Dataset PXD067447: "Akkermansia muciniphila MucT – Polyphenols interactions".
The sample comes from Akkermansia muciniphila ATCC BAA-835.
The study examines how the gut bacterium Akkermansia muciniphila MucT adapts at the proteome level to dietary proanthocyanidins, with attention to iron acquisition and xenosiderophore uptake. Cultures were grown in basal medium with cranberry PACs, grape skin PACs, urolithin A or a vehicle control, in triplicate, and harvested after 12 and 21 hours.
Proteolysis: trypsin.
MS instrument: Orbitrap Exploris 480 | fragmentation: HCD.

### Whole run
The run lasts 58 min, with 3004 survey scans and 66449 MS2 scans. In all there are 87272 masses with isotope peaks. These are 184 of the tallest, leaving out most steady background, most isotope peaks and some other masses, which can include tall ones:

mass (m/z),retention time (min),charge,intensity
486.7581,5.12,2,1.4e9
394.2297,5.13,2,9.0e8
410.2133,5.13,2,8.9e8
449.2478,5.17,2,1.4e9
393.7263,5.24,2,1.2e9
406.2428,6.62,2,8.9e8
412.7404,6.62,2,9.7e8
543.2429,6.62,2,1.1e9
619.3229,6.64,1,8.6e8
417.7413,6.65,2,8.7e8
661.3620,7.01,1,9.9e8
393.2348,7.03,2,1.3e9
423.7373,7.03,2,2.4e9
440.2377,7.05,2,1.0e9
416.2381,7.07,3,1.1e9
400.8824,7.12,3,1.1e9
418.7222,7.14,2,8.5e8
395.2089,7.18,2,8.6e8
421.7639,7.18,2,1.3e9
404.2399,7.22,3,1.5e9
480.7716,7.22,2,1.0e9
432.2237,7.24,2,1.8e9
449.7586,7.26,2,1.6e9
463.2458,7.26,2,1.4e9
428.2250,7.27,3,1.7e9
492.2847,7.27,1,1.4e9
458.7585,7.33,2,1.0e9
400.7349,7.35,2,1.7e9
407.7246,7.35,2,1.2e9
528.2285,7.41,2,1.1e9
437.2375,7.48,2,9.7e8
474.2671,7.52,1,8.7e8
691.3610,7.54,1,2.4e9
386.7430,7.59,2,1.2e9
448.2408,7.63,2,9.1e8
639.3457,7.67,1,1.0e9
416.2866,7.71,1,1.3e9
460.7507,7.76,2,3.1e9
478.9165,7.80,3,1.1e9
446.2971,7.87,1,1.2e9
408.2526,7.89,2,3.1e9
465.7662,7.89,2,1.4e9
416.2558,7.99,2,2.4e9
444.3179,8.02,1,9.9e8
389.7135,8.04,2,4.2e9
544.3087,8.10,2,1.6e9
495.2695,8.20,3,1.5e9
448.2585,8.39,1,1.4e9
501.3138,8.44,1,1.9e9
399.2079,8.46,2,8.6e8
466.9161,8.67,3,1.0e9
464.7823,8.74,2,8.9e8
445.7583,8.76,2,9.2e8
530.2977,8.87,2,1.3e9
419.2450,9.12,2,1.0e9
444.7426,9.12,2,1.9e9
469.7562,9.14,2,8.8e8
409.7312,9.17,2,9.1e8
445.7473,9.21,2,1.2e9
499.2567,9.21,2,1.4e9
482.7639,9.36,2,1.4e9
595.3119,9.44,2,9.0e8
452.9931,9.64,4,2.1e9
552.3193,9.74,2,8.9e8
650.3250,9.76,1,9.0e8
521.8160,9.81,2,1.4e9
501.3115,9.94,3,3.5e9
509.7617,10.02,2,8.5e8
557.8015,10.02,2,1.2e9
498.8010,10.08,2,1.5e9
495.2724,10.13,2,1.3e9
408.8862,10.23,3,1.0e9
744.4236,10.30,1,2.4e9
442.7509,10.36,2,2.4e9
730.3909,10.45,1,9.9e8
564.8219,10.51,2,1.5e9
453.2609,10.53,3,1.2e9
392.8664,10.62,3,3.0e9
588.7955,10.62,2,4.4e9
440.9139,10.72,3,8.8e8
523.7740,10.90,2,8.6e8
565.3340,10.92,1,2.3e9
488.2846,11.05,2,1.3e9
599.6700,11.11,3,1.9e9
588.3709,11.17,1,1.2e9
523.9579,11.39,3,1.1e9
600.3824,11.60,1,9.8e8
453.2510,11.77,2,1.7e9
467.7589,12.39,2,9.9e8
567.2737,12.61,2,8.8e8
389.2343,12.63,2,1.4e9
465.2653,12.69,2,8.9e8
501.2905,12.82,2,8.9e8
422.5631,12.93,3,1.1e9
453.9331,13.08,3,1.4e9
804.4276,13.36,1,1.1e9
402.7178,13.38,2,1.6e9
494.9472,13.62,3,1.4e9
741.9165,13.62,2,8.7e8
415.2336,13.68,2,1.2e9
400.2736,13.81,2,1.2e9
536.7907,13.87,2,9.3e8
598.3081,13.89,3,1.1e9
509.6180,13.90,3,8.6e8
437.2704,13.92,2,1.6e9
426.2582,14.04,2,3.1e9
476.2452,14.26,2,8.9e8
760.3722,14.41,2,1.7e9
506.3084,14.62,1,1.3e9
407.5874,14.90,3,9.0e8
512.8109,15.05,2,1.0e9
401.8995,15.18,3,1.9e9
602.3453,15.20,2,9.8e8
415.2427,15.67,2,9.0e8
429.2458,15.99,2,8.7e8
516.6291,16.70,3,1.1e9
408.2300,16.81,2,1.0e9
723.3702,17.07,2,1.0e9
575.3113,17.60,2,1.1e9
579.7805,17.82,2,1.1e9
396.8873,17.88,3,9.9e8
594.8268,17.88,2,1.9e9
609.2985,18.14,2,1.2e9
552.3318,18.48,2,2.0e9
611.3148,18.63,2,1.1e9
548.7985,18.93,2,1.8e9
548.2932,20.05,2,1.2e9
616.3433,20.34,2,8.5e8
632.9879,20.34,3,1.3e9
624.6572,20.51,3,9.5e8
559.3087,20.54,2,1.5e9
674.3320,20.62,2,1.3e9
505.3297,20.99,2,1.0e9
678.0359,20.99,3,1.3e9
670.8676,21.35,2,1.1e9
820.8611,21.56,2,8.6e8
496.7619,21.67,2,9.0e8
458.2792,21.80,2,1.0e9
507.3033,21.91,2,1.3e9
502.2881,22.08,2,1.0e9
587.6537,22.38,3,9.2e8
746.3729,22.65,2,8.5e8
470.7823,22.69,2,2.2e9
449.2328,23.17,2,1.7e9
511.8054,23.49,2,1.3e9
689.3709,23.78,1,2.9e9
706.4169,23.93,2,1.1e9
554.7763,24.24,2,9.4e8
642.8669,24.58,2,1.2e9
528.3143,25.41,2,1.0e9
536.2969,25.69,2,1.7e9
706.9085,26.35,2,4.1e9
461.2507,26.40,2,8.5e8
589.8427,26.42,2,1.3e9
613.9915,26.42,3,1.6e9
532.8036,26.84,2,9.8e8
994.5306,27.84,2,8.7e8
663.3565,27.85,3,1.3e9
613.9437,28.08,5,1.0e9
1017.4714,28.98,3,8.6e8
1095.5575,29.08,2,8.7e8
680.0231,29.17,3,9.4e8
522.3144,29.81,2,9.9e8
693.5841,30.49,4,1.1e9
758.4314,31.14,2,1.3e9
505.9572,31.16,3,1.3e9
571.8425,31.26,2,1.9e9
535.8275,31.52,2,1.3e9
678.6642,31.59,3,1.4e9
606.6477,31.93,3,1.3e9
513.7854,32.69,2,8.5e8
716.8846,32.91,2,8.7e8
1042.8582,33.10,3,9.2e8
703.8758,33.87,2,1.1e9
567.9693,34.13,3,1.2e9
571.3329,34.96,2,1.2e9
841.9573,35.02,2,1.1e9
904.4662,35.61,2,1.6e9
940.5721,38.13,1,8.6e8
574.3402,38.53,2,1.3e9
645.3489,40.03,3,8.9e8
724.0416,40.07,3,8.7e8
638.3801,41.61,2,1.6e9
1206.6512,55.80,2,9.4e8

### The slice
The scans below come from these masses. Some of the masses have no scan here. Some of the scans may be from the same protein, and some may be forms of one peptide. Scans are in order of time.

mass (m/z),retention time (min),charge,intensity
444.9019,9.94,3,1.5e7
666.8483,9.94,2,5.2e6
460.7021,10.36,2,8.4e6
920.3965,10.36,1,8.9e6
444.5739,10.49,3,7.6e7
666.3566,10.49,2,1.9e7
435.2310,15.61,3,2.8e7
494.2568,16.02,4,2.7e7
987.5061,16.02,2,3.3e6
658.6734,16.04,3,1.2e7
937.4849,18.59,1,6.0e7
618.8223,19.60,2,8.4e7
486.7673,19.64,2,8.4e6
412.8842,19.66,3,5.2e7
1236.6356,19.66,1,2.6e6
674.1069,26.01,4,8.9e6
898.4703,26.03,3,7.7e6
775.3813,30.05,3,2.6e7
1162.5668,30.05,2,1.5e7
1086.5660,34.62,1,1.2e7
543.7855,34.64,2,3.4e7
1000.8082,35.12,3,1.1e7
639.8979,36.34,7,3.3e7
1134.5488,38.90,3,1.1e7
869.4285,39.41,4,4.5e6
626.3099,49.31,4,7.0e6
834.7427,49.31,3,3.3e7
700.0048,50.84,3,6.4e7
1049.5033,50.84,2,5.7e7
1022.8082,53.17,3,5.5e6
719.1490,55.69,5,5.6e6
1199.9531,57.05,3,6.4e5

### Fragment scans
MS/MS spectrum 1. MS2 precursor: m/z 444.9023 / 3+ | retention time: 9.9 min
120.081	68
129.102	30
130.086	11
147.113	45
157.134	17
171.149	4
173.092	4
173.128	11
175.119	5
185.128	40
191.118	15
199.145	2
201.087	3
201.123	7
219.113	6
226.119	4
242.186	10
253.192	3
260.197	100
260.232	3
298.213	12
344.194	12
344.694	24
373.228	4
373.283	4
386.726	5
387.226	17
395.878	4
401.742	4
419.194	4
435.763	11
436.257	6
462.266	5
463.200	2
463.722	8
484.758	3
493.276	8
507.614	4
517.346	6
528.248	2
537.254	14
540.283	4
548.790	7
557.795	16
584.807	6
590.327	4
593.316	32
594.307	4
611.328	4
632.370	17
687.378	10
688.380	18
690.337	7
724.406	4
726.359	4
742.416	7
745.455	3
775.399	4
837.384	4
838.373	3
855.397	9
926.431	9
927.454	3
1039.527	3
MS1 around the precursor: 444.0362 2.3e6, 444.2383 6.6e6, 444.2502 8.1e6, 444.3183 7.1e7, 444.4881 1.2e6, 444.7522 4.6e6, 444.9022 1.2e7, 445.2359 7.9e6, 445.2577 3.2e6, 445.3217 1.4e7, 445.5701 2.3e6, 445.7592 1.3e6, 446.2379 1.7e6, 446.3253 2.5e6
Matched peaks: 147.113 = y1, 260.197 = y2, 742.416 = y6, 435.763 = y7++, 493.276 = y8++, 557.795 = y9++, 593.316 = y10++, 395.878 = y10+++, 219.113 = b2, 537.254 = b9++, 129.102 = y1-H2O, 130.086 = y1-NH3, 242.186 = y2-H2O, 724.406 = y6-H2O, 484.758 = y8-NH3++, 548.790 = y9-H2O++, 584.807 = y10-NH3++, 528.248 = b9-H2O++, 191.118 = a2, 173.092 = internal-AE-CO, 201.087 = internal-AE, 120.081 = imm(F)
Top hit: FAEDKNRPDLK
Match confidence: 99%

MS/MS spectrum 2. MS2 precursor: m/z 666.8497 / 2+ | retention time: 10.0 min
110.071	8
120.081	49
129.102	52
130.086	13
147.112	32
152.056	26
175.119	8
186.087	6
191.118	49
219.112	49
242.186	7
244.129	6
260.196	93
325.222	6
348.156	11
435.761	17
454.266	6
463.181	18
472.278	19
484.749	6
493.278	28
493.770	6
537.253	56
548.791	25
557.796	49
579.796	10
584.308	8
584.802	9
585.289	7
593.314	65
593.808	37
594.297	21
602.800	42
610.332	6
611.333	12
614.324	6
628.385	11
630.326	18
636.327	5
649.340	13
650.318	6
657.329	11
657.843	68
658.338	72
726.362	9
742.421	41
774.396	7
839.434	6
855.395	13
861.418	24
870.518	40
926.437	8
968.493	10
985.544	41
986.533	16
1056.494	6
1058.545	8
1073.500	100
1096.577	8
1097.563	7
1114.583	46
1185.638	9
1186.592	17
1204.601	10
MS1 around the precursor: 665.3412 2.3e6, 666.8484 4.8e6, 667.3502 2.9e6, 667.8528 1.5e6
The same neutral mass as scan 1, at another charge and at about the same time. The peaks in common include scan 1's b9++, y1, y2, y6, y7++, y8++, y9++ and y10++.
Matched peaks: 147.112 = y1, 260.196 = y2, 472.278 = y4, 628.385 = y5, 742.421 = y6, 870.518 = y7, 435.761 = y7++, 985.544 = y8, 493.278 = y8++, 1114.583 = y9, 557.796 = y9++, 1185.638 = y10, 593.314 = y10++, 219.112 = b2, 348.156 = b3, 463.181 = b4, 861.418 = b7, 1073.500 = b9, 537.253 = b9++, 1186.592 = b10, 129.102 = y1-H2O, 130.086 = y1-NH3, 242.186 = y2-H2O, 454.266 = y4-H2O, 1096.577 = y9-H2O, 1097.563 = y9-NH3, 548.791 = y9-H2O++, 584.308 = y10-H2O++, 585.289 = b10-NH3++, 191.118 = a2, 657.843 = p-H2O++, 658.338 = p-NH3++, 244.129 = internal-DK, 120.081 = imm(F)
Top hit: FAEDKNRPDLK
Match confidence: 99%

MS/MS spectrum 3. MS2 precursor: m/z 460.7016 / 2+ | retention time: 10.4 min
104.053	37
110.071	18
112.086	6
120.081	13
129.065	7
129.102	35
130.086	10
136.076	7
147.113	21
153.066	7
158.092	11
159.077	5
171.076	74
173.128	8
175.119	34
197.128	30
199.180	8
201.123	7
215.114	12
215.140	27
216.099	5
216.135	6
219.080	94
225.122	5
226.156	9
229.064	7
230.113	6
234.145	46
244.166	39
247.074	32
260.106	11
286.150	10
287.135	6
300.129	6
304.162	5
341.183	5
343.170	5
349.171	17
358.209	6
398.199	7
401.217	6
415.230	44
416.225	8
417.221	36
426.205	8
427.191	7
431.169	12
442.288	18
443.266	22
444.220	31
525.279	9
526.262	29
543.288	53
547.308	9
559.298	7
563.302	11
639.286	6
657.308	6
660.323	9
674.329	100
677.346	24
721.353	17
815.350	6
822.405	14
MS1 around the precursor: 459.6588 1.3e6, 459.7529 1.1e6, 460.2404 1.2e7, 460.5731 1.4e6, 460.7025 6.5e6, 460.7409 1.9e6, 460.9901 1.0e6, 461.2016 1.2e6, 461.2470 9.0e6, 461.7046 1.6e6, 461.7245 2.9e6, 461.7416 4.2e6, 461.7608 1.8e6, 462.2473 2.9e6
Matched peaks: 147.113 = y1, 244.166 = y2, 358.209 = y3, 415.230 = y4, 543.288 = y5, 674.329 = y6, 247.074 = b2, 129.102 = y1-H2O, 130.086 = y1-NH3, 226.156 = y2-H2O, 341.183 = y3-NH3, 398.199 = y4-NH3, 526.262 = y5-NH3, 657.308 = y6-NH3, 229.064 = b2-H2O, 219.080 = a2, 260.106 = internal-MQ, 300.129 = internal-QGN, 431.169 = internal-MQGN, 104.053 = imm(M)
Top hit: DMMQGNPK
Match confidence: 99%

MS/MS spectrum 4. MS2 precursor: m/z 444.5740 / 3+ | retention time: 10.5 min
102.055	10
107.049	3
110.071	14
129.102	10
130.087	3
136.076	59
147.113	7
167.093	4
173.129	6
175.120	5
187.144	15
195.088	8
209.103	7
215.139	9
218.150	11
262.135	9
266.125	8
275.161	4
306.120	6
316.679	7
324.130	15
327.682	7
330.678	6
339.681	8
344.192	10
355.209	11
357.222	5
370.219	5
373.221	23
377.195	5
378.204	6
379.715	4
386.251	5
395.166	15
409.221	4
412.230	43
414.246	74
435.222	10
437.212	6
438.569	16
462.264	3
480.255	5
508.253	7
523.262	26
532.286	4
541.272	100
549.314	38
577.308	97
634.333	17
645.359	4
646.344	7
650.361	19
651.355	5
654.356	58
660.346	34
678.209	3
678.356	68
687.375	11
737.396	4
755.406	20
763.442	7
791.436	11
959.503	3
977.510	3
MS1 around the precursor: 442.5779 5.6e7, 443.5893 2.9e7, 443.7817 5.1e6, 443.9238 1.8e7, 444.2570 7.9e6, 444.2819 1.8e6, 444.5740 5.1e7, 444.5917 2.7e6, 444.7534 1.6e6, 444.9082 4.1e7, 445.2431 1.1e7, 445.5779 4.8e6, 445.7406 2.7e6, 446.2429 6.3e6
Matched peaks: 147.113 = y1, 218.150 = y2, 355.209 = y3, 412.230 = y4, 541.272 = y5, 654.356 = y6, 327.682 = y6++, 755.406 = y7, 378.204 = y7++, 357.222 = b3, 414.246 = b4, 577.308 = b5, 678.356 = b6, 339.681 = b6++, 791.436 = b7, 977.510 = b9, 129.102 = y1-H2O, 130.087 = y1-NH3, 523.262 = y5-H2O, 262.135 = y5-H2O++, 737.396 = y7-H2O, 660.346 = b6-H2O, 330.678 = b6-H2O++, 480.255 = b9-H2O++, 386.251 = a4, 549.314 = a5, 650.361 = a6, 763.442 = a7, 438.569 = p-H2O+++, 167.093 = internal-GH-CO, 187.144 = internal-TL-CO, 195.088 = internal-GH, 209.103 = internal-HA, 215.139 = internal-TL, 266.125 = internal-GHA, 306.120 = internal-EGH-H2O, 324.130 = internal-EGH, 395.166 = internal-EGHA, 435.222 = internal-GYTL, 437.212 = internal-LEGH, 102.055 = imm(E), 110.071 = imm(H), 136.076 = imm(Y)
Top hit: RVTGYTLEGHAK
Match confidence: 99%

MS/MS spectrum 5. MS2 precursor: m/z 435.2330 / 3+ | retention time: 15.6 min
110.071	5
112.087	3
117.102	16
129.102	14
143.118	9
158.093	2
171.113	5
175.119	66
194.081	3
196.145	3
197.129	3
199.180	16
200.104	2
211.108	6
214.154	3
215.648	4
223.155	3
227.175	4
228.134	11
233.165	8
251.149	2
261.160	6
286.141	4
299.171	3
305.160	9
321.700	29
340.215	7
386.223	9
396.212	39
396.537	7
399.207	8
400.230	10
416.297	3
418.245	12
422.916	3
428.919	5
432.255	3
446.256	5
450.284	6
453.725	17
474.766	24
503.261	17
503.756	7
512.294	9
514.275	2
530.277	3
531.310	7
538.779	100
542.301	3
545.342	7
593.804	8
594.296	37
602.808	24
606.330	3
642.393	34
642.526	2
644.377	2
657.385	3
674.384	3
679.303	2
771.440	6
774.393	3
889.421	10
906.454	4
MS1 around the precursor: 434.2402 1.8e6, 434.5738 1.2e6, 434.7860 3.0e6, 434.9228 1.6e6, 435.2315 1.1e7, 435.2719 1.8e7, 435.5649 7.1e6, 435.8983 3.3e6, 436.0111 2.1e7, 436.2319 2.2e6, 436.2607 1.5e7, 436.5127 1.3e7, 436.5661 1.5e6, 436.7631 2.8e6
Matched peaks: 175.119 = y1, 215.648 = y3++, 396.212 = y6++, 453.725 = y7++, 503.261 = y8++, 538.779 = y9++, 602.808 = y10++, 228.134 = b2, 299.171 = b3, 158.093 = y1-NH3, 542.301 = y4-NH3, 774.393 = y6-NH3, 889.421 = y7-NH3, 593.804 = y10-H2O++, 594.296 = y10-NH3++, 211.108 = b2-NH3, 143.118 = internal-AV-CO, 171.113 = internal-AV, 200.104 = internal-QA, 286.141 = internal-AVD, 112.087 = imm(R-NH3)
Top hit: VQAVDMTEVRR
Match confidence: 99%
Further peaks fit a co-eluting peptide: VKKLEALSTPELREK (4+), giving 432.255 = y3, 545.342 = y4, 674.384 = y5, 771.440 = y6

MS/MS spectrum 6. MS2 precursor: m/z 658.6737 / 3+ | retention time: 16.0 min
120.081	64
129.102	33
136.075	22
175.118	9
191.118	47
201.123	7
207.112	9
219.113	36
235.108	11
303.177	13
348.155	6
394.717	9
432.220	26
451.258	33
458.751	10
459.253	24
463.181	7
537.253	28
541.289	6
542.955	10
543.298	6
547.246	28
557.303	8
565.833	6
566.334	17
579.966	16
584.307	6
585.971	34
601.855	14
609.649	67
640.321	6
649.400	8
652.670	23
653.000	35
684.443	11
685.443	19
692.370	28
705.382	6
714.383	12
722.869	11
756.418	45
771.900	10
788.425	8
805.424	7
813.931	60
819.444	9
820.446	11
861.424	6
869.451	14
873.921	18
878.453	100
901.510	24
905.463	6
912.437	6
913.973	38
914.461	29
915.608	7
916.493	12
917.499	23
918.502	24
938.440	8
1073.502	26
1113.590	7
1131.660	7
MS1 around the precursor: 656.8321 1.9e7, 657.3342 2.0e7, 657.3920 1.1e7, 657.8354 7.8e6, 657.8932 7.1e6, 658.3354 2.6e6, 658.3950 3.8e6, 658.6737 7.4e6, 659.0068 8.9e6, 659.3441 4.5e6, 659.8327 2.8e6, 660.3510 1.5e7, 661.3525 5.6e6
Compared with scan 1, this peptide measures about 641.31 Da heavier. Recurring here: that scan's b2 and b9++. Shifted by that mass, divided by the ion's charge: that scan's y1 to 788.425 (y7 here), y2 to 901.510 (y8 here), y7++ to 756.418 (y13++ here), y8++ to 813.931 (y14++ here), y9++ to 878.453 (y15++ here).
Matched peaks: 175.118 = y1, 303.177 = y3, 432.220 = y4, 547.246 = y5, 788.425 = y7, 394.717 = y7++, 901.510 = y8, 451.258 = y8++, 1113.590 = y10, 557.303 = y10++, 692.370 = y12++, 756.418 = y13++, 813.931 = y14++, 542.955 = y14+++, 878.453 = y15++, 585.971 = y15+++, 913.973 = y16++, 609.649 = y16+++, 219.113 = b2, 348.155 = b3, 463.181 = b4, 861.424 = b7, 1073.502 = b9, 537.253 = b9++, 714.383 = b12++, 771.900 = b13++, 805.424 = y14-NH3++, 869.451 = y15-H2O++, 905.463 = y16-NH3++, 705.382 = b12-H2O++, 191.118 = a2, 652.670 = p-H2O+++, 653.000 = p-NH3+++, 120.081 = imm(F)
Top hit: FAEDKNRPDLKLDEAGR
Match confidence: 99%

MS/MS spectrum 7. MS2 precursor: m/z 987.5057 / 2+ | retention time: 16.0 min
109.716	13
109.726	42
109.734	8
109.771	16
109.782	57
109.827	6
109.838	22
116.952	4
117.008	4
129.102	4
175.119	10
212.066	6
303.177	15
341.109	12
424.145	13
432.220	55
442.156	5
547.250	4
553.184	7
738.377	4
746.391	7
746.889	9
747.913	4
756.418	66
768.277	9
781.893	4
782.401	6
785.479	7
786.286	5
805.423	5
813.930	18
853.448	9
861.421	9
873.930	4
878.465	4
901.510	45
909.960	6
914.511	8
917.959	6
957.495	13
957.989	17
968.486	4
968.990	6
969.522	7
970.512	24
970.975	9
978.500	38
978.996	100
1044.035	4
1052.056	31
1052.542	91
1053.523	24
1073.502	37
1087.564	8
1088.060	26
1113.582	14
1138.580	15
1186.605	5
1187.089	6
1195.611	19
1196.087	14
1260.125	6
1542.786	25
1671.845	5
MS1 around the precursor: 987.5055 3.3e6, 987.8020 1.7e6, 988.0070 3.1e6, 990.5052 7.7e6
The same neutral mass as scan 6, at another charge and at about the same time. The peaks in common include that scan's y1, y3, y4, y5, y8, y10, y13++ and y14++.
Matched peaks: 175.119 = y1, 303.177 = y3, 432.220 = y4, 547.250 = y5, 901.510 = y8, 1113.582 = y10, 756.418 = y13++, 813.930 = y14++, 861.421 = b7, 1073.502 = b9, 1542.786 = b13, 1671.845 = b14, 805.423 = y14-NH3++, 978.500 = p-H2O++, 978.996 = p-NH3++
Top hit: FAEDKNRPDLKLDEAGR
Match confidence: 99%

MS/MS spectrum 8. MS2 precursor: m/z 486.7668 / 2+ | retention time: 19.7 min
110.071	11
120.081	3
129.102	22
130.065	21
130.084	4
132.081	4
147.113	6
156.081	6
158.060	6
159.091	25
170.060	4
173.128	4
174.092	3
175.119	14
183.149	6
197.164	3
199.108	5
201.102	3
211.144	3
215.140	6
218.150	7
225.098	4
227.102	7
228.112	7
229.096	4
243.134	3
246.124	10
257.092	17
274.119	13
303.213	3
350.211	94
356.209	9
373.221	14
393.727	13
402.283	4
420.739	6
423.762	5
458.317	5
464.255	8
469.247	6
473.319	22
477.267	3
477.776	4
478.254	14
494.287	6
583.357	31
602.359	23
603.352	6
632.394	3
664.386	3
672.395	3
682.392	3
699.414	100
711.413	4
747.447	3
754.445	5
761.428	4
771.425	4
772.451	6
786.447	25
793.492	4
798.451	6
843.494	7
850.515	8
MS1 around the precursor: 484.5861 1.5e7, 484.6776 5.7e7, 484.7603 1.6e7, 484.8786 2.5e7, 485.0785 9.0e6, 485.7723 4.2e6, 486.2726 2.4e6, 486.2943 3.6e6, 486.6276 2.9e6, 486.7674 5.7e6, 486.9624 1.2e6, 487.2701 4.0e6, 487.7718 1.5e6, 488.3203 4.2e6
Matched peaks: 175.119 = y1, 303.213 = y2, 402.283 = y3, 473.319 = y4, 602.359 = y5, 699.414 = y6, 350.211 = y6++, 786.447 = y7, 393.727 = y7++, 274.119 = b2, 682.392 = y6-NH3, 246.124 = a2, 478.254 = p-NH3++, 199.108 = internal-PE-CO, 227.102 = internal-PE, 159.091 = imm(W)
Top hit: WSPEAVKR
Match confidence: 99%

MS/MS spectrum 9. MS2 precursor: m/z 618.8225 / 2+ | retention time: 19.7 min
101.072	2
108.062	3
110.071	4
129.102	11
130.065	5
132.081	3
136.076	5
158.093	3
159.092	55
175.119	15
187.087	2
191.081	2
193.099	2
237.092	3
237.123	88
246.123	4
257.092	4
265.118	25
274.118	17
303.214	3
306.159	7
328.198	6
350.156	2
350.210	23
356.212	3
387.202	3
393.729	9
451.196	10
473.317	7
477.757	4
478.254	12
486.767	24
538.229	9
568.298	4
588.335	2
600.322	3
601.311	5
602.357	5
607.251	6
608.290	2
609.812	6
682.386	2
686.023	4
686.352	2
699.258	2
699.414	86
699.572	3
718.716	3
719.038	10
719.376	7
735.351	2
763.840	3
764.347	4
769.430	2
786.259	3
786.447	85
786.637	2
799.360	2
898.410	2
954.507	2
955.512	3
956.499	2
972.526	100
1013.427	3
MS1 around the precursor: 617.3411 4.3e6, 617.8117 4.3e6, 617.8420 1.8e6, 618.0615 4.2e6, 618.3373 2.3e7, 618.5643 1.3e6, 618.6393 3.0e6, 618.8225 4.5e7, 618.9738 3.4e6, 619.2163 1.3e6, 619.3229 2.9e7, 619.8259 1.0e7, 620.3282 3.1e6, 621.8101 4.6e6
Relative to scan 8, the neutral mass is about 264.11 Da heavier. Recurring here: scan 8's y1, y2, y4, y5, y6, y6++, y7 and y7++. Moved by the same mass: scan 8's b2 to 538.229 (b4 here).
Matched peaks: 175.119 = y1, 303.214 = y2, 473.317 = y4, 602.357 = y5, 699.414 = y6, 350.210 = y6++, 786.447 = y7, 393.729 = y7++, 972.526 = y8, 486.767 = y8++, 568.298 = y9++, 265.118 = b2, 451.196 = b3, 538.229 = b4, 158.093 = y1-NH3, 682.386 = y6-NH3, 954.507 = y8-H2O, 477.757 = y8-H2O++, 478.254 = y8-NH3++, 237.123 = a2, 609.812 = p-H2O++, 246.123 = internal-WS-CO, 274.118 = internal-WS, 136.076 = imm(Y), 159.092 = imm(W)
Top hit: TYWSPEAVKR
Match confidence: 99%

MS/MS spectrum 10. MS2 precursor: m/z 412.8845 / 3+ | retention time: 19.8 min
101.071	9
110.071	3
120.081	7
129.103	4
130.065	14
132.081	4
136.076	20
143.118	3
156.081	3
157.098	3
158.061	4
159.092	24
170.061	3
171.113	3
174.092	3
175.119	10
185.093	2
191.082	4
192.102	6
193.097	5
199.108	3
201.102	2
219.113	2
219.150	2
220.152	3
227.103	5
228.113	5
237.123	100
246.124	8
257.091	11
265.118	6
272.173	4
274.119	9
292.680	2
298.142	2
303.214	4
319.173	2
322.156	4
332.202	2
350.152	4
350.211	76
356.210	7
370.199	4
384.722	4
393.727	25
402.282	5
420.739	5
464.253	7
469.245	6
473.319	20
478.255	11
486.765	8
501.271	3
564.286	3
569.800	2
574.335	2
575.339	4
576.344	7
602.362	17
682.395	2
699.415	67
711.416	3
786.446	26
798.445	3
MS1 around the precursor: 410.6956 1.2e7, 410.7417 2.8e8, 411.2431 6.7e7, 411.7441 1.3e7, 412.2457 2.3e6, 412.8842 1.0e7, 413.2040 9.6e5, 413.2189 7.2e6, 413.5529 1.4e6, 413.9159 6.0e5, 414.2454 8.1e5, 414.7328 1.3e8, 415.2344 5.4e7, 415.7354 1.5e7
The same neutral mass as scan 9, in a different charge state and at about the same time. Recurring here: scan 9's y2, y4, y5, y6, y6++, y7, y7++ and y8++.
Matched peaks: 175.119 = y1, 303.214 = y2, 402.282 = y3, 473.319 = y4, 602.362 = y5, 699.415 = y6, 350.211 = y6++, 786.446 = y7, 393.727 = y7++, 486.765 = y8++, 265.118 = b2, 292.680 = y5-H2O++, 384.722 = y7-H2O++, 478.255 = y8-NH3++, 237.123 = a2, 143.118 = internal-AV-CO, 157.098 = internal-SP-CO, 171.113 = internal-AV, 185.093 = internal-SP, 199.108 = internal-PE-CO, 227.103 = internal-PE, 246.124 = internal-WS-CO, 274.119 = internal-WS, 298.142 = internal-PEA, 322.156 = internal-YW-CO, 350.152 = internal-YW, 136.076 = imm(Y), 159.092 = imm(W)
Top hit: TYWSPEAVKR
Match confidence: 99%

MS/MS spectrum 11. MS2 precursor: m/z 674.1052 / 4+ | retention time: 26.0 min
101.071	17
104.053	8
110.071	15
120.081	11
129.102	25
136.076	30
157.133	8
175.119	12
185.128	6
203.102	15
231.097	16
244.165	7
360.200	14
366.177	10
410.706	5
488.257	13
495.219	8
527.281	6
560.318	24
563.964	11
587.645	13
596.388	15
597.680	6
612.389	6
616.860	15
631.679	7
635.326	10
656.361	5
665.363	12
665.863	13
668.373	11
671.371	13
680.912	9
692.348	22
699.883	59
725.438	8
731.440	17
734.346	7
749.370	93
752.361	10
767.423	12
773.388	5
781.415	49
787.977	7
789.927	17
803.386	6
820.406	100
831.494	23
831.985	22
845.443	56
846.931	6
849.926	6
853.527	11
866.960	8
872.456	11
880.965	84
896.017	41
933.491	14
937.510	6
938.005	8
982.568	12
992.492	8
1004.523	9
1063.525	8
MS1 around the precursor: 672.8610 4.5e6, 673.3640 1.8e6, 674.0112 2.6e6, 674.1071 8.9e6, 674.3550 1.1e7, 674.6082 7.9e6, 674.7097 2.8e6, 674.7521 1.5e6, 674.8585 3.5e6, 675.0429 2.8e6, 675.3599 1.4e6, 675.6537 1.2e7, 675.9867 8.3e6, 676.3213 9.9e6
Matched peaks: 175.119 = y1, 360.200 = y3, 488.257 = y4, 635.326 = y5, 692.348 = y6, 749.370 = y7, 820.406 = y8, 410.706 = y8++, 933.491 = y9, 1004.523 = y10, 671.371 = b11++, 699.883 = b12++, 781.415 = b13++, 845.443 = b14++, 563.964 = b14+++, 880.965 = b15++, 587.645 = b15+++, 937.510 = b16++, 803.386 = y8-NH3, 872.456 = b15-NH3++, 157.133 = internal-AI-CO, 185.128 = internal-AI, 101.071 = imm(Q), 120.081 = imm(F), 136.076 = imm(Y), 938.005 = b16++ isotope
Top hit: LKKIDREEESLGYQAIAGGFQGQR
Match confidence: 99%

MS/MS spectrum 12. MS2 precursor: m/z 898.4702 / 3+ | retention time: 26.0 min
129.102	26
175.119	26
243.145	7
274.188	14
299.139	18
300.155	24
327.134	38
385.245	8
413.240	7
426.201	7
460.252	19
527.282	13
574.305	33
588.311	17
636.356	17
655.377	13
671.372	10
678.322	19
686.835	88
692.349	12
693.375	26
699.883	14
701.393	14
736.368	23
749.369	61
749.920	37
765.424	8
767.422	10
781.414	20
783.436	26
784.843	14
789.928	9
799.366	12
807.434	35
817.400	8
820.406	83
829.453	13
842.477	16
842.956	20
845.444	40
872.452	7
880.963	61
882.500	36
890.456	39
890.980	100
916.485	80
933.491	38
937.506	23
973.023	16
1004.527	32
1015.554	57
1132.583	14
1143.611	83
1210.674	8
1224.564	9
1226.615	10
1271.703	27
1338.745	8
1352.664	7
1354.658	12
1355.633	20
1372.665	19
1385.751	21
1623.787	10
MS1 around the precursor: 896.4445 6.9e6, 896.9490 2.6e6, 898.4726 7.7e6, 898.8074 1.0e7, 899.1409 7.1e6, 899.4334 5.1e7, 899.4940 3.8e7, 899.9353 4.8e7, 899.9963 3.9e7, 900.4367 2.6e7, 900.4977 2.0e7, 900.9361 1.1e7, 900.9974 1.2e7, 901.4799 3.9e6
The same neutral mass as scan 11, in a different charge state and at about the same time. The peaks in common include scan 11's b15++, b16++, y1, y6, y7, y8, y9 and y10.
Matched peaks: 175.119 = y1, 692.349 = y6, 749.369 = y7, 820.406 = y8, 933.491 = y9, 1004.527 = y10, 1132.583 = y11, 1352.664 = y13, 1226.615 = y22++, 671.372 = b11++, 699.883 = b12++, 781.414 = b13++, 845.444 = b14++, 880.963 = b15++, 937.506 = b16++, 973.023 = b17++, 872.452 = b15-NH3++
Top hit: LKKIDREEESLGYQAIAGGFQGQR
Match confidence: 90%

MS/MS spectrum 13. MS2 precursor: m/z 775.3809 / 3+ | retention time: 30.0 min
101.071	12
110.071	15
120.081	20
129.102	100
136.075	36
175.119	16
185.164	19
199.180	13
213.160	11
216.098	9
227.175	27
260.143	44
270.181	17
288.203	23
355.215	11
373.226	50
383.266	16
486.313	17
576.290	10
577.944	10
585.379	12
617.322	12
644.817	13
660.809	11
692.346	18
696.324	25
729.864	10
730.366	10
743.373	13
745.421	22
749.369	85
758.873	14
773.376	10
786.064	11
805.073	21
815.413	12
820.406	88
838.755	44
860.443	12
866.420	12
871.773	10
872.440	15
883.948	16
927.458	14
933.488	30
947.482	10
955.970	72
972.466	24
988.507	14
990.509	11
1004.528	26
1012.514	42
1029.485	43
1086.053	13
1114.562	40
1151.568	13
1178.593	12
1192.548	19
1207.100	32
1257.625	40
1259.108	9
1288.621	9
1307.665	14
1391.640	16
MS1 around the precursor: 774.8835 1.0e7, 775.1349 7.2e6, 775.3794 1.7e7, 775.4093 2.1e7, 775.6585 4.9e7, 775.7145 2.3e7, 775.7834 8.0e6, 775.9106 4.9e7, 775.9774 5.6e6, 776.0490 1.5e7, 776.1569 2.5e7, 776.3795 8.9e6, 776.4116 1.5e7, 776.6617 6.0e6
Compared with scan 12, the neutral mass is about 369.27 Da lighter. The peaks in common include scan 12's y1, y6, y7, y8, y9 and y10. Moved by the same mass, divided by the ion's charge: that scan's b14++ to 660.809 (b11++ here), b15++ to 696.324 (b12++ here).
Matched peaks: 175.119 = y1, 692.346 = y6, 749.369 = y7, 820.406 = y8, 933.488 = y9, 1004.528 = y10, 972.466 = b8, 1029.485 = b9, 1192.548 = b10, 660.809 = b11++, 1391.640 = b12, 696.324 = b12++, 101.071 = imm(Q), 120.081 = imm(F), 136.075 = imm(Y)
Top hit: IDREEESLGYQAIAGGFQGQR
Match confidence: 90%

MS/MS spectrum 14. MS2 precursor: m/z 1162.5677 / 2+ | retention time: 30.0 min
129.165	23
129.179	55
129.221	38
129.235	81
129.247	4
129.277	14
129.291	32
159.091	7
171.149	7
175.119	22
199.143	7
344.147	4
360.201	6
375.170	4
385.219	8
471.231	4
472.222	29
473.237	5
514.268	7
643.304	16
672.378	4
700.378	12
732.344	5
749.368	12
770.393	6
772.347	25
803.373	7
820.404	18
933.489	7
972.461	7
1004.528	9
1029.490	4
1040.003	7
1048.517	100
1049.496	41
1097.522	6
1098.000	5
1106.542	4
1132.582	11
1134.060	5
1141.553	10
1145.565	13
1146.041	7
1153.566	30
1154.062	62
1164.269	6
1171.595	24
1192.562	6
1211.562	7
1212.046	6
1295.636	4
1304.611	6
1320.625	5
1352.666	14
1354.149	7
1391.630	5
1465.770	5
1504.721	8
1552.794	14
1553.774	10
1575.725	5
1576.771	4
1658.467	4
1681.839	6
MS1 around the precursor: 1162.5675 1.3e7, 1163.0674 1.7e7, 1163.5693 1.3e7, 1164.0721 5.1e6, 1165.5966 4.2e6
The same neutral mass as scan 13, at another charge and at about the same time. The peaks in common include scan 13's b9, b10, b12, y1, y7, y8, y9 and y10.
Matched peaks: 175.119 = y1, 360.201 = y3, 749.368 = y7, 820.404 = y8, 933.489 = y9, 1004.528 = y10, 1132.582 = y11, 1295.636 = y12, 1352.666 = y13, 1465.770 = y14, 1552.794 = y15, 1681.839 = y16, 1048.517 = y19++, 385.219 = b3, 514.268 = b4, 643.304 = b5, 772.347 = b6, 972.461 = b8, 1029.490 = b9, 1192.562 = b10, 1320.625 = b11, 1391.630 = b12, 1504.721 = b13, 471.231 = y4-NH3, 732.344 = y7-NH3, 803.373 = y8-NH3, 1040.003 = y19-NH3++, 1097.522 = y20-NH3++, 1153.566 = p-H2O++, 1154.062 = p-NH3++
Top hit: IDREEESLGYQAIAGGFQGQR
Match confidence: 99%

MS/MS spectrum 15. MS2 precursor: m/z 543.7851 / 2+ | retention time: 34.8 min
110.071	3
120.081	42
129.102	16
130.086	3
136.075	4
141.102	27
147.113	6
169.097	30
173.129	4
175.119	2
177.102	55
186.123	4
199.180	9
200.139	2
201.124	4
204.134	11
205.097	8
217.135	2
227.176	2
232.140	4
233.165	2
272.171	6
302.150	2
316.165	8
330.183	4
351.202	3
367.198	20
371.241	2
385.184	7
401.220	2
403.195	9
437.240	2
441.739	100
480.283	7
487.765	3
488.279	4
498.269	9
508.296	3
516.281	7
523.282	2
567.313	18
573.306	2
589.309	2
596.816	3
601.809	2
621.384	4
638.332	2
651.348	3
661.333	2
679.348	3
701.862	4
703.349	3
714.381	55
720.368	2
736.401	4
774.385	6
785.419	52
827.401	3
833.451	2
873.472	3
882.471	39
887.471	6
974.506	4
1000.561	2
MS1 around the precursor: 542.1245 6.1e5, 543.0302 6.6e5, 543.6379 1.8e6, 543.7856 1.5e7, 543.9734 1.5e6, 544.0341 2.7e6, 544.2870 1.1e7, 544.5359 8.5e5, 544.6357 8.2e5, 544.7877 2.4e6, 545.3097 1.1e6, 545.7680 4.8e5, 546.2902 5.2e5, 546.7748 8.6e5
Matched peaks: 147.113 = y1, 204.134 = y2, 367.198 = y3, 480.283 = y4, 567.313 = y5, 714.381 = y6, 785.419 = y7, 882.471 = y8, 441.739 = y8++, 205.097 = b2, 302.150 = b3, 720.368 = b7, 129.102 = y1-H2O, 130.086 = y1-NH3, 186.123 = y2-H2O, 177.102 = a2, 141.102 = internal-PA-CO, 169.097 = internal-PA, 173.129 = internal-SI-CO, 201.124 = internal-SI, 316.165 = internal-FPA, 403.195 = internal-PAFS, 516.281 = internal-PAFSI, 679.348 = internal-PAFSIY, 120.081 = imm(F), 136.075 = imm(Y)
Top hit: GFPAFSIYGK
Match confidence: 99%

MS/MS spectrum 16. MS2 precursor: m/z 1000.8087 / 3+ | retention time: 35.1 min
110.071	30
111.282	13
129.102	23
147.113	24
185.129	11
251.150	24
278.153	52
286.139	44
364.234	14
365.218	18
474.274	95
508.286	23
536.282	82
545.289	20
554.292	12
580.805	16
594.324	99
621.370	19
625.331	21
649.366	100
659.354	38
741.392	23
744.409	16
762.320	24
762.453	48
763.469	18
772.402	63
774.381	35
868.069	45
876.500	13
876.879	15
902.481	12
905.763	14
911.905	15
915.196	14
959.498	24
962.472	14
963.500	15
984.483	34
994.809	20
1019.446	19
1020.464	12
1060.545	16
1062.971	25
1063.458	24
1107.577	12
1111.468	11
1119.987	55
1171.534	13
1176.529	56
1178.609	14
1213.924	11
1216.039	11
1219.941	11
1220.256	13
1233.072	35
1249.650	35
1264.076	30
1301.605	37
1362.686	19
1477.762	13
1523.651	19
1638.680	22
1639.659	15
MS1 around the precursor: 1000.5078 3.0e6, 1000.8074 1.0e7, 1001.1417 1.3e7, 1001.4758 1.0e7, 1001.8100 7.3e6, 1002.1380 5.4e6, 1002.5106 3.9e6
Matched peaks: 147.113 = y1, 278.153 = y2, 474.274 = y4, 659.354 = y6, 774.381 = y7, 902.481 = y8, 959.498 = y9, 1523.651 = y15, 762.320 = y15++, 1638.680 = y16, 911.905 = y18++, 1019.446 = y21++, 1062.971 = y22++, 1119.987 = y23++, 1176.529 = y24++, 1233.072 = y25++, 1301.605 = y26++, 905.763 = y27+++, 286.139 = b3, 536.282 = b5, 649.366 = b6, 762.453 = b7, 876.500 = b8, 1107.577 = b11, 554.292 = b11++, 1178.609 = b12, 1249.650 = b13, 625.331 = b13++, 1477.762 = b15, 1171.534 = b24++, 1264.076 = b26++, 129.102 = y1-H2O, 1111.468 = y23-NH3++, 545.289 = b11-H2O++, 580.805 = b12-H2O++, 508.286 = a5, 621.370 = a6, 994.809 = p-H2O+++, 185.129 = internal-AL, 251.150 = internal-IH, 364.234 = internal-IIH, 110.071 = imm(H)
Top hit: DGIIHLINSGSAALDGCM(+15.99)ACT(-18.01)GKDGQPVMK
Match confidence: 25%

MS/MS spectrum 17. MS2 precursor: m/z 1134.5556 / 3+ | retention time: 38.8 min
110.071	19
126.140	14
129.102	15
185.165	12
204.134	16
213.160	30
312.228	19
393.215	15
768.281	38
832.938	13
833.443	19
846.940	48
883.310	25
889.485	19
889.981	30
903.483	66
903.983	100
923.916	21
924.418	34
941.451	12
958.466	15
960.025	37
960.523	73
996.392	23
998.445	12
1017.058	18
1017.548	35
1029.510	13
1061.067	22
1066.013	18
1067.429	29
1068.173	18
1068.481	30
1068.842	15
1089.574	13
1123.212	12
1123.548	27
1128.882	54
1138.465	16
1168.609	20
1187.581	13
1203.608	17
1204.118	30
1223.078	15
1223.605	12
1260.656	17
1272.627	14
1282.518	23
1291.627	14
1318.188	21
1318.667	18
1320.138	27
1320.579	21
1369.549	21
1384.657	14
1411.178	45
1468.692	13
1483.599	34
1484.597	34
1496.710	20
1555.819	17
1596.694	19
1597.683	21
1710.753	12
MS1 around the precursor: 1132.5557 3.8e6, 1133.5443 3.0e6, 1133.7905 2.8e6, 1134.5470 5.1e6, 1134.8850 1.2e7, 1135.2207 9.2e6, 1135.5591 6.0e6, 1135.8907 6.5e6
Matched peaks: 204.134 = y2, 768.281 = y8, 883.310 = y9, 996.392 = y10, 1067.429 = y11, 1138.465 = y12, 1282.518 = y14, 1369.549 = y15, 1483.599 = y16, 1596.694 = y17, 923.916 = y19++, 958.466 = b9, 1029.510 = b10, 1272.627 = b12, 1555.819 = b15, 846.940 = b16++, 903.483 = b17++, 960.025 = b18++, 1017.058 = b19++, 1203.608 = b24++, 129.102 = y1-H2O, 1128.882 = p-NH3+++, 110.071 = imm(H), 903.983 = b17++ isotope, 924.418 = y19++ isotope, 960.523 = b18++ isotope, 1204.118 = b24++ isotope, 1484.597 = y16 isotope
Top hit: VTGYTLEGHAKDGIIHLINSGSAALDGCM(+15.99)ACT(-18.01)GK
Match confidence: 35%

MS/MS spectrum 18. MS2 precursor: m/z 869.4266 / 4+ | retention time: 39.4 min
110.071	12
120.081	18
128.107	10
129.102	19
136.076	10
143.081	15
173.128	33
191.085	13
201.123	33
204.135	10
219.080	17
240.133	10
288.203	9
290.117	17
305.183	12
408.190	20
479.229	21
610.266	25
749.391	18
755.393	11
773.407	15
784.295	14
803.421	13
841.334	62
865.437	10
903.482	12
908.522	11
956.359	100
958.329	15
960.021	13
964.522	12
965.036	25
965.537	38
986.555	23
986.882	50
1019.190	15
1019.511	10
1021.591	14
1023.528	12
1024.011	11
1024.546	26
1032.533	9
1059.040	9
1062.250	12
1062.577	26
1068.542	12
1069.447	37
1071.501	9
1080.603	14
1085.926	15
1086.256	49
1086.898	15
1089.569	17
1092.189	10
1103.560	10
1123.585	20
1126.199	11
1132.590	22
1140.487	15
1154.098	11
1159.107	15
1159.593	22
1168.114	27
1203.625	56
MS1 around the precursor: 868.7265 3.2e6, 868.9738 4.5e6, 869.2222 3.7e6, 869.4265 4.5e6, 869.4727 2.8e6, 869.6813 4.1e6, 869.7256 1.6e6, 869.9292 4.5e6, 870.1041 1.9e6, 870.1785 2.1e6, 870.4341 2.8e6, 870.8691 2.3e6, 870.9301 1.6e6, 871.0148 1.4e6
Matched peaks: 204.135 = y2, 305.183 = y3, 408.190 = y4, 479.229 = y5, 610.266 = y6, 841.334 = y8, 956.359 = y9, 1069.447 = y10, 1140.487 = y11, 1092.189 = y32+++, 201.123 = b2, 903.482 = b17++, 960.021 = b18++, 1132.590 = b22++, 755.393 = b22+++, 1168.114 = b23++, 1203.625 = b24++, 129.102 = y1-H2O, 240.133 = b3-H2O, 1123.585 = b22-H2O++, 1159.107 = b23-H2O++, 1159.593 = b23-NH3++, 173.128 = a2, 143.081 = internal-AA, 110.071 = imm(H), 136.076 = imm(Y)
Top hit: VTGYTLEGHAKDGIIHLINSGSAALDGC(+71.04)MACTGK
Match confidence: 40%

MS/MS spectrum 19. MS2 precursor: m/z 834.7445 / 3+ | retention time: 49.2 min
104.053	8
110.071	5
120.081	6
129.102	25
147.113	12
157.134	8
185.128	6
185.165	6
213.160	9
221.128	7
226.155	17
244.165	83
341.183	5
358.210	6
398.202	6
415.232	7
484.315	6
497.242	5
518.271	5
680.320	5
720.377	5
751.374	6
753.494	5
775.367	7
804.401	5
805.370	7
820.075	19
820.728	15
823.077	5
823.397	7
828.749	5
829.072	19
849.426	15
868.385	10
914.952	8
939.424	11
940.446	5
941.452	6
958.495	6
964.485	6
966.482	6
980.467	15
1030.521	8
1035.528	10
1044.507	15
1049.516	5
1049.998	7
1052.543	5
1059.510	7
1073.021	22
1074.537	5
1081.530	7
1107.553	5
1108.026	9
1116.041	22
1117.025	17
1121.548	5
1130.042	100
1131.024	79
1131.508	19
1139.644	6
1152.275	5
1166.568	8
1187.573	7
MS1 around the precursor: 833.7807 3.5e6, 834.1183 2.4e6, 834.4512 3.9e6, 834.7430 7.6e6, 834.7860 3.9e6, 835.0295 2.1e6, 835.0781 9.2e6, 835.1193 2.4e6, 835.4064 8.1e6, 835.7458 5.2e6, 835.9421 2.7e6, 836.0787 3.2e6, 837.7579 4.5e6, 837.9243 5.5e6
Relative to scan 3, this peptide measures about 1581.82 Da heavier. Shared peaks include that scan's y1, y2, y3 and y4.
Matched peaks: 147.113 = y1, 244.165 = y2, 358.210 = y3, 415.232 = y4, 805.370 = y7, 941.452 = y16++, 1049.516 = y18++, 720.377 = b6, 964.485 = b8, 1035.528 = b9, 518.271 = b9++, 1166.568 = b10, 849.426 = b14++, 914.952 = b15++, 980.467 = b16++, 1044.507 = b17++, 1073.021 = b18++, 1130.042 = b19++, 129.102 = y1-H2O, 226.155 = y2-H2O, 341.183 = y3-NH3, 398.202 = y4-NH3, 221.128 = a2, 828.749 = p-H2O+++, 829.072 = p-NH3+++, 104.053 = imm(M), 120.081 = imm(F)
Top hit: TFRESVLMAMIFRDMMQGNPK
Match confidence: 99%
Further peaks fit a co-eluting peptide: IVITGIGVISPLGNDLASTWEAM(+15.99)K (3+), giving 213.160 = b2, 484.315 = b5, 753.494 = b8, 868.385 = y7, 939.424 = y8

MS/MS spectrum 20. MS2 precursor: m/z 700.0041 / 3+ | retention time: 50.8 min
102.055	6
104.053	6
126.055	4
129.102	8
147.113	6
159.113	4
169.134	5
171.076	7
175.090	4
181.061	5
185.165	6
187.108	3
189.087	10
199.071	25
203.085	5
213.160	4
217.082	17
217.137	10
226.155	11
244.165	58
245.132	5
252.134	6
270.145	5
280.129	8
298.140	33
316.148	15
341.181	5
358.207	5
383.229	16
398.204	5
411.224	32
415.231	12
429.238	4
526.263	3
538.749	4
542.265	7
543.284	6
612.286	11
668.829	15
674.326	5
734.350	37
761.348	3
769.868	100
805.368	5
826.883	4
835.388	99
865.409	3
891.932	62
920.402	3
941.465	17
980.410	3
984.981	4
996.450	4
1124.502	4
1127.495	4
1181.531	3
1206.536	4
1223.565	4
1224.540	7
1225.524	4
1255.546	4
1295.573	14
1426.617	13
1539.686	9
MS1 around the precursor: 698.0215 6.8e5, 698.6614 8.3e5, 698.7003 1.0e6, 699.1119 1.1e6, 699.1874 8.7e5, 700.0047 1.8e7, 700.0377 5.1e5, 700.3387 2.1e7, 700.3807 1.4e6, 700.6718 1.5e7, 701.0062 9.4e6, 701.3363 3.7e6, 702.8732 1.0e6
Relative to scan 19, the neutral mass is about 404.22 Da lighter. The peaks in common include scan 19's y1, y2, y3, y4, y7 and y16++. Moved by the same mass: scan 19's b6 to 316.148 (b3 here).
Matched peaks: 147.113 = y1, 244.165 = y2, 358.207 = y3, 415.231 = y4, 543.284 = y5, 674.326 = y6, 805.368 = y7, 920.402 = y8, 538.749 = y9++, 1223.565 = y10, 612.286 = y10++, 668.829 = y11++, 734.350 = y12++, 769.868 = y13++, 835.388 = y14++, 891.932 = y15++, 941.465 = y16++, 984.981 = y17++, 217.082 = b2, 316.148 = b3, 429.238 = b4, 129.102 = y1-H2O, 226.155 = y2-H2O, 341.181 = y3-NH3, 398.204 = y4-NH3, 526.263 = y5-NH3, 1206.536 = y10-NH3, 761.348 = y13-NH3++, 199.071 = b2-H2O, 298.140 = b3-H2O, 411.224 = b4-H2O, 542.265 = b5-H2O, 102.055 = a1, 189.087 = a2, 159.113 = internal-SV-CO, 175.090 = internal-MA-CO, 185.165 = internal-VL-CO, 187.108 = internal-SV, 203.085 = internal-MA, 213.160 = internal-VL, 217.137 = internal-LM-CO, 245.132 = internal-LM, 104.053 = imm(M)
Top hit: ESVLMAMIFRDMMQGNPK
Match confidence: 99%

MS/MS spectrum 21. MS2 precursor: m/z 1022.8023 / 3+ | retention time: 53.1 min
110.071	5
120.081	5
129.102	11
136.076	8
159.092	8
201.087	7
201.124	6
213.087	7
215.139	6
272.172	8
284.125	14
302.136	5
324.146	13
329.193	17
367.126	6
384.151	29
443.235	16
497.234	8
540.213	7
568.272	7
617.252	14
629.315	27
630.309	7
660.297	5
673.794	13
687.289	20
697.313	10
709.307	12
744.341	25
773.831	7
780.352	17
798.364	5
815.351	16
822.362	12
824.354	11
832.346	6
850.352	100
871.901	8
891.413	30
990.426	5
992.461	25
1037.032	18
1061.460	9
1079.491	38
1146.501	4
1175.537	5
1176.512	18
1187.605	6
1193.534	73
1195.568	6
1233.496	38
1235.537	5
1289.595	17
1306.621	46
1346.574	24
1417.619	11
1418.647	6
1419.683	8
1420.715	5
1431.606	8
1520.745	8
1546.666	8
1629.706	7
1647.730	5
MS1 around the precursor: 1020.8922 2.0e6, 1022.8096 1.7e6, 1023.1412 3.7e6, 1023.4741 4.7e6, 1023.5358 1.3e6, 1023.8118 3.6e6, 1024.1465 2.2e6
Matched peaks: 272.172 = y2, 329.193 = y3, 443.235 = y4, 629.315 = y5, 744.341 = y6, 891.413 = y7, 992.461 = y8, 1079.491 = y9, 1193.534 = y10, 1306.621 = y11, 1520.745 = y13, 324.146 = b2, 540.213 = b4, 687.289 = b5, 850.352 = b6, 1061.460 = b8, 1233.496 = b10, 617.252 = b10++, 1346.574 = b11, 673.794 = b11++, 1417.619 = b12, 709.307 = b12++, 1546.666 = b13, 773.831 = b13++, 824.354 = b14++, 1175.537 = y10-H2O, 1176.512 = y10-NH3, 1289.595 = y11-NH3, 832.346 = b6-H2O, 1629.706 = b14-H2O, 815.351 = b14-H2O++, 871.901 = b15-H2O++, 822.362 = a6, 201.087 = internal-AE, 215.139 = internal-TL, 284.125 = internal-AET-H2O, 302.136 = internal-AET, 384.151 = internal-PNGD, 497.234 = internal-PNGDI, 568.272 = internal-PNGDIA, 110.071 = imm(H), 120.081 = imm(F), 136.076 = imm(Y), 159.092 = imm(W)
Top hit: HWTDFYPNGDIAETLLNSTFDWNGPR
Match confidence: 99%

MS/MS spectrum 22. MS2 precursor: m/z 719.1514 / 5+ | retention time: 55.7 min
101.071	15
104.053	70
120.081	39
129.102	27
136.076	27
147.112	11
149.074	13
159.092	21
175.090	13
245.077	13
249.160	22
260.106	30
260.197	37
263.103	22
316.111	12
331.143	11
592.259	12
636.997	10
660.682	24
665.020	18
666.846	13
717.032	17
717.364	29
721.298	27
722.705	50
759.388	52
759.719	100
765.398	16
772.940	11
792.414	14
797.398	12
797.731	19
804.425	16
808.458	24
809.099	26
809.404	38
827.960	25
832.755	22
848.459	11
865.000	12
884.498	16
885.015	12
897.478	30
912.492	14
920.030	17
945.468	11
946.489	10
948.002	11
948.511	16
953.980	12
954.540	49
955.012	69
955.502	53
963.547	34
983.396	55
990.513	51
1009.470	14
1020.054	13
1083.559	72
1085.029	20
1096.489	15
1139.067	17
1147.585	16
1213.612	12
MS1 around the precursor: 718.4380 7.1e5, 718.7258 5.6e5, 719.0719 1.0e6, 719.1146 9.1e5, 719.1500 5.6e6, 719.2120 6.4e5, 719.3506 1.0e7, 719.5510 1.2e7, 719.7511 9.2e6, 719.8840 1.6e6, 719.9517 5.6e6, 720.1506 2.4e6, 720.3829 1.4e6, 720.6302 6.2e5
Matched peaks: 147.112 = y1, 260.197 = y2, 666.846 = y11++, 804.425 = y13++, 897.478 = y15++, 955.012 = y16++, 636.997 = y16+++, 990.513 = y17++, 660.682 = y17+++, 1083.559 = y18++, 722.705 = y18+++, 1147.585 = y19++, 765.398 = y19+++, 832.755 = y21+++, 592.259 = b5, 721.298 = b6, 983.396 = b8, 1096.489 = b9, 129.102 = y1-H2O, 946.489 = y16-NH3++, 1139.067 = y19-NH3++, 249.160 = a2, 245.077 = internal-DE, 260.106 = internal-MQ, 263.103 = internal-FD, 316.111 = internal-DEA, 331.143 = internal-AMQ, 101.071 = imm(Q), 104.053 = imm(M), 120.081 = imm(F), 136.076 = imm(Y), 159.092 = imm(W)
Top hit: IYDEAEFDLAMQWADSVFKFAEDKNRPDLK
Match confidence: 90%

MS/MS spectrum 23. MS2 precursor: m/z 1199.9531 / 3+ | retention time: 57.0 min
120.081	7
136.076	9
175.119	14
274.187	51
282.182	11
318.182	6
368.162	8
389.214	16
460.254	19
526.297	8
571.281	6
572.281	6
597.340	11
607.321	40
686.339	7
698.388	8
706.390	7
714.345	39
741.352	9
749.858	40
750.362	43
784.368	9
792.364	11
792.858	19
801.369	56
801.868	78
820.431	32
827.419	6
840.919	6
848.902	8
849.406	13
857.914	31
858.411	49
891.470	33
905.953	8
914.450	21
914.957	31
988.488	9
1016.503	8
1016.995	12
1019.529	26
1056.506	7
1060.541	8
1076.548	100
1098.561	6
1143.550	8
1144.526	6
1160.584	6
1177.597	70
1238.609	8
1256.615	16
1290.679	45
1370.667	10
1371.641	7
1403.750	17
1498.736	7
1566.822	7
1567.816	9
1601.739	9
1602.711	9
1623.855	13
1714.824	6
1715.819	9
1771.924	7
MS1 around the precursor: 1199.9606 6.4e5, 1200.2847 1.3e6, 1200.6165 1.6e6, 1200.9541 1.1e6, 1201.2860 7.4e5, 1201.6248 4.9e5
Matched peaks: 175.119 = y1, 274.187 = y2, 389.214 = y3, 460.254 = y4, 607.321 = y5, 706.390 = y6, 820.431 = y7, 891.470 = y8, 1019.529 = y9, 1076.548 = y10, 1177.597 = y11, 1290.679 = y12, 1403.750 = y13, 1566.822 = y14, 1623.855 = y15, 282.182 = b3, 526.297 = b5, 597.340 = b6, 698.388 = b7, 827.419 = b8, 1056.506 = b10, 1143.550 = b11, 1256.615 = b12, 1370.667 = b13, 1498.736 = b15, 1601.739 = b16, 1714.824 = b17, 1160.584 = y11-NH3, 1238.609 = b12-H2O, 318.182 = internal-LFG, 368.162 = internal-FGY, 120.081 = imm(F), 136.076 = imm(Y), 1567.816 = y14 isotope, 1715.819 = b17 isotope
Top hit: APLPFATENDSLNGACLLFGYLLTGQANVFADVR
Match confidence: 90%

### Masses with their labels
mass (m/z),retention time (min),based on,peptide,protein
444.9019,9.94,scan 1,FAEDKNRPDLK,fucI
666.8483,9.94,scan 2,FAEDKNRPDLK,fucI
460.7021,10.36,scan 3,DMMQGNPK,fucI
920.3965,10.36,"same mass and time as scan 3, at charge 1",DMMQGNPK,fucI
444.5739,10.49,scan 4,RVTGYTLEGHAK,fucI
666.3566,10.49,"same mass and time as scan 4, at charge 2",RVTGYTLEGHAK,fucI
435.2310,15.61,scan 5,VQAVDMTEVRR,fucI
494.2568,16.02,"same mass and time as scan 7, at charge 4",FAEDKNRPDLKLDEAGR,fucI
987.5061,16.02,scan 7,FAEDKNRPDLKLDEAGR,fucI
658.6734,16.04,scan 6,FAEDKNRPDLKLDEAGR,fucI
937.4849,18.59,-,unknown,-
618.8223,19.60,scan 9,TYWSPEAVKR,fucI
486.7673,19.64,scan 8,WSPEAVKR,fucI
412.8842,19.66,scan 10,TYWSPEAVKR,fucI
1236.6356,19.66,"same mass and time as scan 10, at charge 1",TYWSPEAVKR,fucI
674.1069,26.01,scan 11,LKKIDREEESLGYQAIAGGFQGQR,fucI
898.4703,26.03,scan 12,LKKIDREEESLGYQAIAGGFQGQR,fucI
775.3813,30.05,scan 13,IDREEESLGYQAIAGGFQGQR,fucI
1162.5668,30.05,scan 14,IDREEESLGYQAIAGGFQGQR,fucI
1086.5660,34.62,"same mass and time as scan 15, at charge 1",GFPAFSIYGK,fucI
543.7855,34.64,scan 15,GFPAFSIYGK,fucI
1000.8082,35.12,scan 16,DGIIHLINSGSAALDGCM(+15.99)ACT(-18.01)GKDGQPVMK (only a guess),"fucI, if the peptide is right"
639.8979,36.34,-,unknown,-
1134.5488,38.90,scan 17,VTGYTLEGHAKDGIIHLINSGSAALDGCM(+15.99)ACT(-18.01)GK (only a guess),"fucI, if the peptide is right"
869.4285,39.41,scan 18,VTGYTLEGHAKDGIIHLINSGSAALDGC(+71.04)MACTGK (only a guess),"fucI, if the peptide is right"
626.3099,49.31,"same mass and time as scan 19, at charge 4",TFRESVLMAMIFRDMMQGNPK,fucI
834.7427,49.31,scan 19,TFRESVLMAMIFRDMMQGNPK,fucI
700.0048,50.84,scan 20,ESVLMAMIFRDMMQGNPK,fucI
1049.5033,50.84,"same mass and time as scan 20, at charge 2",ESVLMAMIFRDMMQGNPK,fucI
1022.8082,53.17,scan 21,HWTDFYPNGDIAETLLNSTFDWNGPR,fucI
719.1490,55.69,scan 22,IYDEAEFDLAMQWADSVFKFAEDKNRPDLK,fucI
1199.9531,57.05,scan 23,APLPFATENDSLNGACLLFGYLLTGQANVFADVR,fucI

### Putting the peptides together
- Scans 1, 2, 3, 4, 5, 6, 7, 8, 9, 10, 11, 12, 13, 14, 15, 19, 20, 21, 22 and 23: 15 peptides of L-fucose isomerase (fucI, B2UN39). These scans cover residues 131-140, 204-214, 220-255 and 258-383 of its 592 residues. Scans 16, 17 and 18 may belong here too.